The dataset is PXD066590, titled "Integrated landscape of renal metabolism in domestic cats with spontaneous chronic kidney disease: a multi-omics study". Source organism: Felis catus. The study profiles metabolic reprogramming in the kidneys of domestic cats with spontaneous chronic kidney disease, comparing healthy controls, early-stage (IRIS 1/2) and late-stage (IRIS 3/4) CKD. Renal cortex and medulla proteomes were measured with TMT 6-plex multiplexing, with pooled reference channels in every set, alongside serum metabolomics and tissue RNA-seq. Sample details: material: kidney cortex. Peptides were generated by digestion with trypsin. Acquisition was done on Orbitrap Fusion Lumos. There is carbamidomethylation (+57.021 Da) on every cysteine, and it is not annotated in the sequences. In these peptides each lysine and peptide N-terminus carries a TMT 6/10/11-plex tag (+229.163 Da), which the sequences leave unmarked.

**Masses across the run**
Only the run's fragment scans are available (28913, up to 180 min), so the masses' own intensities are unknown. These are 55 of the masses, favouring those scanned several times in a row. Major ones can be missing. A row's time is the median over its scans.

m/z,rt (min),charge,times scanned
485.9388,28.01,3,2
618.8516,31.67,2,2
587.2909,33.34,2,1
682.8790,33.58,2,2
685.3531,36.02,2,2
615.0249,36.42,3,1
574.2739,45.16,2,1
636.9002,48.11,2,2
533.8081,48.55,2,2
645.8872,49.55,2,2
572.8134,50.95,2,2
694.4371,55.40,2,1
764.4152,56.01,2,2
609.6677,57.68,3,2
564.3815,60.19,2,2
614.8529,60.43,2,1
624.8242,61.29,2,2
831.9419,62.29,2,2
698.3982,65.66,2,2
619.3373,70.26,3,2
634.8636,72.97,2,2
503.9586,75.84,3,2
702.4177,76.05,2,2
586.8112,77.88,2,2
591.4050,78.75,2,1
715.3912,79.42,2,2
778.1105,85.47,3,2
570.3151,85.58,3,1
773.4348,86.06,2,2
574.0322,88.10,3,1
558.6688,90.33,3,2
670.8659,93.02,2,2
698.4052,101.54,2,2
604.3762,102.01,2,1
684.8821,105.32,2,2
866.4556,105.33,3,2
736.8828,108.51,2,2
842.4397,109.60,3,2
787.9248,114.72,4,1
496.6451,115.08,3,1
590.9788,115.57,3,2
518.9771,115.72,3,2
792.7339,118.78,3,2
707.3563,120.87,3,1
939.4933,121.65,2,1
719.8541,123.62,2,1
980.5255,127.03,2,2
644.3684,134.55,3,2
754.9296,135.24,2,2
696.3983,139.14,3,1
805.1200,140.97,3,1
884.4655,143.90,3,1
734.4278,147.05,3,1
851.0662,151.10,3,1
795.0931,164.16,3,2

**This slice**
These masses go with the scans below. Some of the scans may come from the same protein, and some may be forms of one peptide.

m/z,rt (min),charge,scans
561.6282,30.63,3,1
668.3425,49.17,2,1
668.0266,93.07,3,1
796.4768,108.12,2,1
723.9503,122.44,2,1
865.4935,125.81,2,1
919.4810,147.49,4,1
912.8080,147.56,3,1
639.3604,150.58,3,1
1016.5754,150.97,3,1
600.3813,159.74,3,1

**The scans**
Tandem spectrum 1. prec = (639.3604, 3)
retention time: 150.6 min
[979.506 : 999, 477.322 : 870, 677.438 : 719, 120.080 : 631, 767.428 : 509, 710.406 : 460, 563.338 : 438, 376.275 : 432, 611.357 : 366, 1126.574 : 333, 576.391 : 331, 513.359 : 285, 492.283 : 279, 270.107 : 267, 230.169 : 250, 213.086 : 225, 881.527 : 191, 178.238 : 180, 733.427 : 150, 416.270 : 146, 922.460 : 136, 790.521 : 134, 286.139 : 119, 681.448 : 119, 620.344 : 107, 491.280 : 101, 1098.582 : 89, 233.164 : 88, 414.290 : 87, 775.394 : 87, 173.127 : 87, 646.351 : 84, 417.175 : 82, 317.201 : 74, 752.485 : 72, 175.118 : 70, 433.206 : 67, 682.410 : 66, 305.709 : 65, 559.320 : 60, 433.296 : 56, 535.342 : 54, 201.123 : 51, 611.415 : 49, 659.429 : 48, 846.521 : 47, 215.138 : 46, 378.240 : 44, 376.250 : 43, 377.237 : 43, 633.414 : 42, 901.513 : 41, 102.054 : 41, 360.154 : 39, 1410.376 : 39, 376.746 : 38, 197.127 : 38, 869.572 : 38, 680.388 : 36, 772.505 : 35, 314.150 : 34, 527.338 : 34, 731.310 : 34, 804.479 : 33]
Peaks accounted for:
| m/z | ion |
|---|---|
| 175.118 | y1+ |
| 559.320 | y5+ |
| 646.351 | y6+ |
| 775.394 | y7+ |
| 922.460 | y8+ |
| 414.290 | b2+ |
| 513.359 | b3+ |
| 681.448 | b5+ |
| 752.485 | b6+ |
| 881.527 | b7+ |
| 102.054 | immonium E |
| 120.080 | immonium F |
| 230.169 | whole tag |
Putative IDs:
  ALVPAAELFESGVIDR	99%
Protein: Plectin (PYGM, A0ABI7VWS5)

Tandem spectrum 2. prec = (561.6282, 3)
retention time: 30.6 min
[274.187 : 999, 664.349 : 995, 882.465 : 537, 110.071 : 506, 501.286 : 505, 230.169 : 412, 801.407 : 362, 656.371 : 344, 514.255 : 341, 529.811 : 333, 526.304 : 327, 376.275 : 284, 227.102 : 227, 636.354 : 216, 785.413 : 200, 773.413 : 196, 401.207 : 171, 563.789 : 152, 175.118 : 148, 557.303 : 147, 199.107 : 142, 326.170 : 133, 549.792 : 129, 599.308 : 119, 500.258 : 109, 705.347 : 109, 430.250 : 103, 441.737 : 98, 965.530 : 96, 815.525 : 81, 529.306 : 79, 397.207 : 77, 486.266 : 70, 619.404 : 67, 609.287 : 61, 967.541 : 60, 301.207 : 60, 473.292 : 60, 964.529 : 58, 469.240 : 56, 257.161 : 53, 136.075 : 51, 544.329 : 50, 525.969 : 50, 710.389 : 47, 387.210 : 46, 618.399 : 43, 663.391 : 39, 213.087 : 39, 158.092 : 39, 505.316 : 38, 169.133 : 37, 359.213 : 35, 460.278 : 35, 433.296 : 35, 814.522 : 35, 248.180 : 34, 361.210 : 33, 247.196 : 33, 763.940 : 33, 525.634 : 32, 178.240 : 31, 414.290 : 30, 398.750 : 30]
Peaks accounted for:
| m/z | ion |
|---|---|
| 175.118 | y1+ |
| 274.187 | y2+ |
| 486.266 | y4+ |
| 557.303 | y5+ |
| 656.371 | y6+ |
| 785.413 | y7+ |
| 882.465 | y8+ |
| 441.737 | y8++ |
| 359.213 | b1+ |
| 430.250 | b2+ |
| 501.286 | b3+ |
| 664.349 | b4+ |
| 801.407 | b5+ |
| 401.207 | b5++ |
| 514.255 | b7++ |
| 563.789 | b8++ |
| 599.308 | b9++ |
| 705.347 | b11++ |
| 158.092 | y1-NH3+ |
| 257.161 | y2-NH3+ |
| 469.240 | y4-NH3+ |
| 473.292 | a3+ |
| 636.354 | a4+ |
| 773.413 | a5+ |
| 199.107 | PE-CO internal |
| 213.087 | PD internal |
| 227.102 | PE internal |
| 326.170 | PEV internal |
| 397.207 | PEVA internal |
| 609.287 | PEVAPD internal |
| 110.071 | immonium H |
| 136.075 | immonium Y |
| 230.169 | whole tag |
Putative IDs:
  EAAYHPEVAPDVR	99%
Protein: Talin 1 (TLN1, A0ABI7X3T2)

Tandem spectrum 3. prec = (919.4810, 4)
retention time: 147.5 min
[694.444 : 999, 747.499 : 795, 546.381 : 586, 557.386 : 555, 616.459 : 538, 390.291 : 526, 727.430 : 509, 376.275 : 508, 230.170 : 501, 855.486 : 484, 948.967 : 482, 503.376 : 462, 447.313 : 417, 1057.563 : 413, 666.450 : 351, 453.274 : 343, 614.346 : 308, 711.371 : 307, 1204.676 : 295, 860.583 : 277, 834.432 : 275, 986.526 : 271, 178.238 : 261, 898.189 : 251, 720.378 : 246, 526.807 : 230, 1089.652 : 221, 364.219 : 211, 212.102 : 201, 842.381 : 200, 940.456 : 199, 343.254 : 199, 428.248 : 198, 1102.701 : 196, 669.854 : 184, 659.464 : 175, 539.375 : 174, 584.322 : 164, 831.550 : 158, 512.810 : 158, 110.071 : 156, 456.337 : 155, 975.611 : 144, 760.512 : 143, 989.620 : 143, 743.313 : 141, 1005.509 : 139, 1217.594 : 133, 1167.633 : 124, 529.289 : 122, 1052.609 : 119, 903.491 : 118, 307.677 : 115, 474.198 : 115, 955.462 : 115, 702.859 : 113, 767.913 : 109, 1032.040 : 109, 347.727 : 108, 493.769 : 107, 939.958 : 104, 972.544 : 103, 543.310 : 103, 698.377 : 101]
Peaks accounted for:
| m/z | ion |
|---|---|
| 376.275 | y1+ |
| 447.313 | y2+ |
| 546.381 | y3+ |
| 659.464 | y4+ |
| 760.512 | y5+ |
| 831.550 | y6+ |
| 989.620 | y8+ |
| 1102.701 | y9+ |
| 972.544 | y17++ |
| 543.310 | b3+ |
| 614.346 | b4+ |
| 727.430 | b5+ |
| 855.486 | b6+ |
| 986.526 | b7+ |
| 1057.563 | b8+ |
| 1217.594 | b9+ |
| 428.248 | QVLS internal |
| 230.170 | whole tag |
Putative IDs:
  ANQAIQMACQSLGEPGCTQAQVLSAATIVAK	99%
Protein: Talin 1 (TLN1, A0ABI7X3T2)

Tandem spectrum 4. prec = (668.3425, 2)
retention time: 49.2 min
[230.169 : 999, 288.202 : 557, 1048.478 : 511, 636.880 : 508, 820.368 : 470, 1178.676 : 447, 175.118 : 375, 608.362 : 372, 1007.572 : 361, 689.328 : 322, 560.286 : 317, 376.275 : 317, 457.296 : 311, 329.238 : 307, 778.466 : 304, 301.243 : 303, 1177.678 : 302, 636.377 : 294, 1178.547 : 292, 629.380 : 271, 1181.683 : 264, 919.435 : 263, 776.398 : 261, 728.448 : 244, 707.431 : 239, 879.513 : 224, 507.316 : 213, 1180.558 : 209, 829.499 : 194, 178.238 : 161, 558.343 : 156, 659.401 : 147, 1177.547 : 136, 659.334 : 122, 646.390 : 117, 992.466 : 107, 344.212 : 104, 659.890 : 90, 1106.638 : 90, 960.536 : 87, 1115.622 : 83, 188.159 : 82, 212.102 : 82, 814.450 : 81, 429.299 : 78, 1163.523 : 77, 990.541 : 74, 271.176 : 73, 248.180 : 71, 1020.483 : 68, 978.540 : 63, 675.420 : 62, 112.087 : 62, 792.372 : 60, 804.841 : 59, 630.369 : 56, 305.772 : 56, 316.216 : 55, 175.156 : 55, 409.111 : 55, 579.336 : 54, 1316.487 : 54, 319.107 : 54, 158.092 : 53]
Peaks accounted for:
| m/z | ion |
|---|---|
| 175.118 | y1+ |
| 288.202 | y2+ |
| 776.398 | y6+ |
| 992.466 | y8+ |
| 344.212 | b1+ |
| 560.286 | b3+ |
| 689.328 | b4+ |
| 820.368 | b5+ |
| 919.435 | b6+ |
| 1048.478 | b7+ |
| 158.092 | y1-NH3+ |
| 271.176 | y2-NH3+ |
| 316.216 | a1+ |
| 792.372 | a5+ |
| 1020.483 | a7+ |
| 659.334 | precursor-H2O++ |
| 112.087 | immonium R-NH3 |
| 230.169 | whole tag |
Putative IDs:
  NTDEMVELR	99%
Protein: Heterogeneous nuclear ribonucleoprotein K (HNRNPK, A0ABI7WK84)
Likely interfering peptide: VQTAVTMK/2 at m/z 668.41, with y1+ 376.275, b2+ 457.296, y2+ 507.316, b3+ 558.343, y3+ 608.362, b4+ 629.380, y4+ 707.431, b5+ 728.448, y5+ 778.466, b6+ 829.499, y6+ 879.513, b7+ 960.536, y7+ 1007.572

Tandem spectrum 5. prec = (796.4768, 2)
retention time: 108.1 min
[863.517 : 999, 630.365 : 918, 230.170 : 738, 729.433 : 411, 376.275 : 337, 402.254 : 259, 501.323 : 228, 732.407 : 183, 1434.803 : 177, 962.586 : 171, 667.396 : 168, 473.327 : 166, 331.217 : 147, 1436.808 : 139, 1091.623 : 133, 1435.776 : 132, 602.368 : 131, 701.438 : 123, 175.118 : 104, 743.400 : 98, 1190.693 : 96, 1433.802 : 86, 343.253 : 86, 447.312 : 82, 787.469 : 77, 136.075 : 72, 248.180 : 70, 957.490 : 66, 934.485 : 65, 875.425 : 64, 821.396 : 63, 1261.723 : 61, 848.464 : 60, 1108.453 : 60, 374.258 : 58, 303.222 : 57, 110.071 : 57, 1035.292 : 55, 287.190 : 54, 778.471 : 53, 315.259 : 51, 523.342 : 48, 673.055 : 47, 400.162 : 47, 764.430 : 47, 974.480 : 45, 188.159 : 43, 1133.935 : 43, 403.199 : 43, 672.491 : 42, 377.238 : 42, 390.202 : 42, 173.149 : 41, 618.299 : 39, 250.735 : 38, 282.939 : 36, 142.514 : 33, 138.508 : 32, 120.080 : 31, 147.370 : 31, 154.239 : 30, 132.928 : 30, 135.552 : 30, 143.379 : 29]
Peaks accounted for:
| m/z | ion |
|---|---|
| 376.275 | y1+ |
| 523.342 | y2+ |
| 667.396 | y4+ |
| 863.517 | y6+ |
| 962.586 | y7+ |
| 1091.623 | y8+ |
| 1190.693 | y9+ |
| 1261.723 | y10+ |
| 331.217 | b1+ |
| 402.254 | b2+ |
| 501.323 | b3+ |
| 630.365 | b4+ |
| 729.433 | b5+ |
| 303.222 | a1+ |
| 374.258 | a2+ |
| 473.327 | a3+ |
| 602.368 | a4+ |
| 701.438 | a5+ |
| 787.469 | precursor-H2O++ |
| 120.080 | immonium F |
| 230.170 | whole tag |
Putative IDs:
  TAVEVPVGSFK	99%
Protein: Plectin (PYGM, A0ABI7VWS5)

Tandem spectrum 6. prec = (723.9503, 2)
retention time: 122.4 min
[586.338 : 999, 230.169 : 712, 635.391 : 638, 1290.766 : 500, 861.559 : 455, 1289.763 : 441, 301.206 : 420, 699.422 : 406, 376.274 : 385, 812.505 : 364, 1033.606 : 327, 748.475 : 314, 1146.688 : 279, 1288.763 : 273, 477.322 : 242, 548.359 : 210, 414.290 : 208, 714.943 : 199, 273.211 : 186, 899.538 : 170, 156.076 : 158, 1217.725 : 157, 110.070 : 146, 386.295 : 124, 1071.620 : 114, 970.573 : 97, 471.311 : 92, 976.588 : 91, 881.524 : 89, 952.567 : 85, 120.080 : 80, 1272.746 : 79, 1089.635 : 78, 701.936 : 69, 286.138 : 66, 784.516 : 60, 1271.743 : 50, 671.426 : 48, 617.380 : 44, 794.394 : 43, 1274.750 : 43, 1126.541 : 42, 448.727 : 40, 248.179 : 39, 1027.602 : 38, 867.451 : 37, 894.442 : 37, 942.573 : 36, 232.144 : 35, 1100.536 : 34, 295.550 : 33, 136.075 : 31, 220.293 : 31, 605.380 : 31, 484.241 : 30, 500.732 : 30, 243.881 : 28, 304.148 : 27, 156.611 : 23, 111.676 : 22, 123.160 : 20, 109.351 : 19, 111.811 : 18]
Peaks accounted for:
| m/z | ion |
|---|---|
| 376.274 | y1+ |
| 477.322 | y2+ |
| 548.359 | y3+ |
| 635.391 | y4+ |
| 748.475 | y5+ |
| 861.559 | y6+ |
| 976.588 | y7+ |
| 1033.606 | y8+ |
| 1146.688 | y9+ |
| 301.206 | b1+ |
| 414.290 | b2+ |
| 471.311 | b3+ |
| 586.338 | b4+ |
| 699.422 | b5+ |
| 812.505 | b6+ |
| 899.538 | b7+ |
| 970.573 | b8+ |
| 1071.620 | b9+ |
| 617.380 | y4-H2O+ |
| 881.524 | b7-H2O+ |
| 952.567 | b8-H2O+ |
| 273.211 | a1+ |
| 386.295 | a2+ |
| 671.426 | a5+ |
| 784.516 | a6+ |
| 942.573 | a8+ |
| 714.943 | precursor-H2O++ |
| 286.138 | LGD internal |
| 230.169 | whole tag |
Putative IDs:
  ALGDLISATK	99%
Protein: Talin 1 (TLN1, A0ABI7X3T2)

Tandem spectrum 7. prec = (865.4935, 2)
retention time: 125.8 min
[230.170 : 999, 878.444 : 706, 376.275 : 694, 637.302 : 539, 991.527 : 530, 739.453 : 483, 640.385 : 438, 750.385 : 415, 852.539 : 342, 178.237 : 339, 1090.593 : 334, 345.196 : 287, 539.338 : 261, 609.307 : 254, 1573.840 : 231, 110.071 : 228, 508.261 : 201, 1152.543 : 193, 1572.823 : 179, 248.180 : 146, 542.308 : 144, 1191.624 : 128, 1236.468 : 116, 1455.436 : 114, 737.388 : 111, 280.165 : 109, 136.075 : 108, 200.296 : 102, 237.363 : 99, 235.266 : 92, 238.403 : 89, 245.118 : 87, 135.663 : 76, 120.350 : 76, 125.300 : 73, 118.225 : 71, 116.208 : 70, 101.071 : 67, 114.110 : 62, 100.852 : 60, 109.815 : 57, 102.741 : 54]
Peaks accounted for:
| m/z | ion |
|---|---|
| 376.275 | y1+ |
| 539.338 | y2+ |
| 640.385 | y3+ |
| 739.453 | y4+ |
| 852.539 | y5+ |
| 345.196 | b1+ |
| 508.261 | b2+ |
| 637.302 | b3+ |
| 750.385 | b4+ |
| 878.444 | b5+ |
| 991.527 | b6+ |
| 1090.593 | b7+ |
| 609.307 | a3+ |
| 101.071 | immonium Q |
| 136.075 | immonium Y |
| 230.170 | whole tag |
Putative IDs:
  DYELQLVTYK	99%
Protein: Plectin (PYGM, A0ABI7VWS5)

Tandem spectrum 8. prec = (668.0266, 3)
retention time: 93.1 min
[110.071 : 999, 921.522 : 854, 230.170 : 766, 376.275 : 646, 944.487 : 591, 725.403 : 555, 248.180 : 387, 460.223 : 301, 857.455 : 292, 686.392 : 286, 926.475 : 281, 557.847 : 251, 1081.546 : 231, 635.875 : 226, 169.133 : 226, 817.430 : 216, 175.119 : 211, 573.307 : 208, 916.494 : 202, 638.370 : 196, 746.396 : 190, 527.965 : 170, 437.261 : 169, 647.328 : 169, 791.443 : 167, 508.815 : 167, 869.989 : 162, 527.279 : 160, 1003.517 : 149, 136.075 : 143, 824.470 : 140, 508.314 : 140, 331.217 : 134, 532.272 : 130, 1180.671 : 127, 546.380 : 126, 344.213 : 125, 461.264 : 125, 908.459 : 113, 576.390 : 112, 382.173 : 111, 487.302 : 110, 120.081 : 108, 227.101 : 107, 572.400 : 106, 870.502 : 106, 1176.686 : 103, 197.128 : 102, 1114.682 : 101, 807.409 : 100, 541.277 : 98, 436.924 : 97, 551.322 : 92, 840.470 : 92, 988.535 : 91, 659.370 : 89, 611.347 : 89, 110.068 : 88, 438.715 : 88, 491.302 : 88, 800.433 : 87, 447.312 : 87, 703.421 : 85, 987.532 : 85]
Peaks accounted for:
| m/z | ion |
|---|---|
| 376.275 | y1+ |
| 491.302 | y2+ |
| 638.370 | y3+ |
| 725.403 | y4+ |
| 824.470 | y5+ |
| 921.522 | y6+ |
| 461.264 | y6++ |
| 460.223 | b2+ |
| 573.307 | b3+ |
| 686.392 | b4+ |
| 800.433 | b5+ |
| 857.455 | b6+ |
| 944.487 | b7+ |
| 1081.546 | b8+ |
| 541.277 | b8++ |
| 926.475 | b7-H2O+ |
| 532.272 | b8-H2O++ |
| 916.494 | a7+ |
| 169.133 | PV-CO internal |
| 197.128 | PV internal |
| 110.071 | immonium H |
| 120.081 | immonium F |
| 230.170 | whole tag |
Putative IDs:
  DDILNGSHPVSFDK	99%
Protein: Talin 1 (TLN1, A0ABI7X3T2)

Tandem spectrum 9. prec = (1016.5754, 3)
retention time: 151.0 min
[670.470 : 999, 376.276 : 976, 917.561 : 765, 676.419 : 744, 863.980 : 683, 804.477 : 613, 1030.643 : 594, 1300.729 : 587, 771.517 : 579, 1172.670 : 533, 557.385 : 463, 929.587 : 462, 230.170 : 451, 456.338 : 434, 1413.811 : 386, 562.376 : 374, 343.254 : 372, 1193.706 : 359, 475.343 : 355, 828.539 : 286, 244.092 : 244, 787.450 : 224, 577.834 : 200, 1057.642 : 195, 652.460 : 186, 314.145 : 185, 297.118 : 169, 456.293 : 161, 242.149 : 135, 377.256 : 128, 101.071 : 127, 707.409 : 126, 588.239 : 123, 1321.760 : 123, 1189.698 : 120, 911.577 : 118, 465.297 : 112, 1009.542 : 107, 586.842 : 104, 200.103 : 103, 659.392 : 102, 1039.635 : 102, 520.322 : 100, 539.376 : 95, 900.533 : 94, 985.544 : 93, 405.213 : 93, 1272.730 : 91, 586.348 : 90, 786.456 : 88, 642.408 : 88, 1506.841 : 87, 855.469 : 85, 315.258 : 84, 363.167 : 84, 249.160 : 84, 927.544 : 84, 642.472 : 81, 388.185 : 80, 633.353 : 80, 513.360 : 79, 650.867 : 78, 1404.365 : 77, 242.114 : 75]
Peaks accounted for:
| m/z | ion |
|---|---|
| 376.276 | y1+ |
| 475.343 | y2+ |
| 562.376 | y3+ |
| 676.419 | y4+ |
| 804.477 | y5+ |
| 917.561 | y6+ |
| 1030.643 | y7+ |
| 1193.706 | y8+ |
| 1321.760 | y9+ |
| 1506.841 | y11+ |
| 343.254 | b1+ |
| 456.338 | b2+ |
| 557.385 | b3+ |
| 670.470 | b4+ |
| 771.517 | b5+ |
| 828.539 | b6+ |
| 929.587 | b7+ |
| 1057.642 | b8+ |
| 1172.670 | b9+ |
| 1300.729 | b10+ |
| 1413.811 | b11+ |
| 659.392 | y4-NH3+ |
| 787.450 | y5-NH3+ |
| 900.533 | y6-NH3+ |
| 539.376 | b3-H2O+ |
| 652.460 | b4-H2O+ |
| 911.577 | b7-H2O+ |
| 1039.635 | b8-H2O+ |
| 315.258 | a1+ |
| 642.472 | a4+ |
| 1272.730 | a10+ |
| 200.103 | AQ internal |
| 242.149 | QI internal |
| 244.092 | QD internal |
| 314.145 | QNA internal |
| 363.167 | AQY internal |
| 388.185 | TGTQ internal |
| 405.213 | QYL internal |
| 101.071 | immonium Q |
| 230.170 | whole tag |
Putative IDs:
  IITITGTQDQIQNAQYLLQNSVK	99%
Protein: Heterogeneous nuclear ribonucleoprotein K (HNRNPK, A0ABI7WK84)

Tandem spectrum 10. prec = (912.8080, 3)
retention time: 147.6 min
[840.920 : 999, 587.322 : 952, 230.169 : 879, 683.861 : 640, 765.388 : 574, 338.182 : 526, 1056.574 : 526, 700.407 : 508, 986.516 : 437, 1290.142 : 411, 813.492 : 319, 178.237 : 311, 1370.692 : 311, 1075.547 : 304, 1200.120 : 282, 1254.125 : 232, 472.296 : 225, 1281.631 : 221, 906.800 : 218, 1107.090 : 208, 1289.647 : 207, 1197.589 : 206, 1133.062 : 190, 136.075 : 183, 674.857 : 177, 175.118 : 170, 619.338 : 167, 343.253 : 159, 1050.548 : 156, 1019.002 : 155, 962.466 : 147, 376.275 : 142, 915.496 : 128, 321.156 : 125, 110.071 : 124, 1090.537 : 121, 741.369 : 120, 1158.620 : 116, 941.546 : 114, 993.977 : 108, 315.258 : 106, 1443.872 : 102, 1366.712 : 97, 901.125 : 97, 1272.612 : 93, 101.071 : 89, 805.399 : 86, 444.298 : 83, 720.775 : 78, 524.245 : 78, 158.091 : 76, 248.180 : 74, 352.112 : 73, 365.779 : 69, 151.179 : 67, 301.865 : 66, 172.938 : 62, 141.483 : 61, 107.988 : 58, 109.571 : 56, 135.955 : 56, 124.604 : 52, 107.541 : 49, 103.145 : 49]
Peaks accounted for:
| m/z | ion |
|---|---|
| 175.118 | y1+ |
| 338.182 | y2+ |
| 524.245 | y4+ |
| 765.388 | y6+ |
| 619.338 | y8++ |
| 1366.712 | y9+ |
| 683.861 | y9++ |
| 741.369 | y10++ |
| 805.399 | y11++ |
| 840.920 | y12++ |
| 962.466 | y14++ |
| 1019.002 | y15++ |
| 1075.547 | y16++ |
| 1133.062 | y17++ |
| 1197.589 | y18++ |
| 343.253 | b1+ |
| 472.296 | b2+ |
| 587.322 | b3+ |
| 700.407 | b4+ |
| 813.492 | b5+ |
| 941.546 | b6+ |
| 1056.574 | b7+ |
| 1370.692 | b10+ |
| 986.516 | b13++ |
| 1050.548 | b14++ |
| 1107.090 | b15++ |
| 1200.120 | b17++ |
| 158.091 | y1-NH3+ |
| 321.156 | y2-NH3+ |
| 674.857 | y9-H2O++ |
| 315.258 | a1+ |
| 444.298 | a2+ |
| 906.800 | precursor-H2O+++ |
| 101.071 | immonium Q |
| 136.075 | immonium Y |
| 230.169 | whole tag |
Putative IDs:
  LEDLLQDAQDEKDQLGEYR	99%
Protein: Plectin (PYGM, A0ABI7VWS5)

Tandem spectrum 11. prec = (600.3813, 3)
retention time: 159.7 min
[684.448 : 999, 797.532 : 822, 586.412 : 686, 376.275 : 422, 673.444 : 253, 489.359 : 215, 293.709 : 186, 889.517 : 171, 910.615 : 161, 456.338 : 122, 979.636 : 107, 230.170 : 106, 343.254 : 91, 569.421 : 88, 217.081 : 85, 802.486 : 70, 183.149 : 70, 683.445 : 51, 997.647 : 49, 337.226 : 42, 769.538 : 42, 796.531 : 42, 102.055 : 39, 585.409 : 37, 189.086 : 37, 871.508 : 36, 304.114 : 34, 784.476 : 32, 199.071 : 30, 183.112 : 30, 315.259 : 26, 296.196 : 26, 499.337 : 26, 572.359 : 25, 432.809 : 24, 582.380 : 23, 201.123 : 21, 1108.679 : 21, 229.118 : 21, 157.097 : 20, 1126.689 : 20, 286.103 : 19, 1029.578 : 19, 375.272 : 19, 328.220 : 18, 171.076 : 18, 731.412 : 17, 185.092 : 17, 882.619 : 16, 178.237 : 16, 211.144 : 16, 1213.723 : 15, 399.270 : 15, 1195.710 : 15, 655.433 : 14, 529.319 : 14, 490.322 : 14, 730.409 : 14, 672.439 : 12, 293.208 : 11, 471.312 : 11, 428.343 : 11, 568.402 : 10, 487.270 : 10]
Peaks accounted for:
| m/z | ion |
|---|---|
| 376.275 | y1+ |
| 489.359 | y2+ |
| 586.412 | y3+ |
| 293.709 | y3++ |
| 673.444 | y4+ |
| 337.226 | y4++ |
| 802.486 | y5+ |
| 889.517 | y6+ |
| 343.254 | b1+ |
| 456.338 | b2+ |
| 569.421 | b3+ |
| 684.448 | b4+ |
| 797.532 | b5+ |
| 910.615 | b6+ |
| 997.647 | b7+ |
| 1126.689 | b8+ |
| 1213.723 | b9+ |
| 568.402 | y3-H2O+ |
| 655.433 | y4-H2O+ |
| 328.220 | y4-H2O++ |
| 784.476 | y5-H2O+ |
| 871.508 | y6-H2O+ |
| 979.636 | b7-H2O+ |
| 1108.679 | b8-H2O+ |
| 1195.710 | b9-H2O+ |
| 315.259 | a1+ |
| 428.343 | a2+ |
| 769.538 | a5+ |
| 882.619 | a6+ |
| 157.097 | SP-CO internal |
| 183.112 | IS-H2O internal |
| 183.149 | PI-CO internal |
| 185.092 | SP internal |
| 189.086 | SE-CO internal |
| 199.071 | SE-H2O internal |
| 201.123 | IS internal |
| 211.144 | PI internal |
| 217.081 | SE internal |
| 229.118 | LD internal |
| 286.103 | SES-H2O internal |
| 304.114 | SES internal |
| 102.055 | immonium E |
| 230.170 | whole tag |
Putative IDs:
  IILDLISESPIK	99%
Protein: Heterogeneous nuclear ribonucleoprotein K (HNRNPK, A0ABI7WK84)

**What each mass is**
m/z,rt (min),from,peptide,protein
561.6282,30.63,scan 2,EAAYHPEVAPDVR,TLN1
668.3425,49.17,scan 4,NTDEMVELR,HNRNPK
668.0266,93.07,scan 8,DDILNGSHPVSFDK,TLN1
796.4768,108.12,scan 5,TAVEVPVGSFK,PYGM
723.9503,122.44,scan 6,ALGDLISATK,TLN1
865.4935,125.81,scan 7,DYELQLVTYK,PYGM
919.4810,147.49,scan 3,ANQAIQMACQSLGEPGCTQAQVLSAATIVAK,TLN1
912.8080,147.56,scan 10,LEDLLQDAQDEKDQLGEYR,PYGM
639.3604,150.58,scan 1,ALVPAAELFESGVIDR,PYGM
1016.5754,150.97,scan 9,IITITGTQDQIQNAQYLLQNSVK,HNRNPK
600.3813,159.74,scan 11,IILDLISESPIK,HNRNPK

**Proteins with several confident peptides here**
- Scans 1, 5, 7 and 10: 4 peptides of Plectin (PYGM, A0ABI7VWS5). These scans cover residues 801-819, 1322-1331, 3020-3035 and 3278-3288 of its 4588 residues.
- Scans 2, 3, 6 and 8: 4 peptides of Talin 1 (TLN1, A0ABI7X3T2). These scans cover residues 221-234, 1470-1500, 2090-2099 and 2221-2233 of its 2541 residues.
- Scans 4, 9 and 11: 3 peptides of Heterogeneous nuclear ribonucleoprotein K (HNRNPK, A0ABI7WK84). These scans cover residues 38-46, 208-219 and 434-456 of its 464 residues.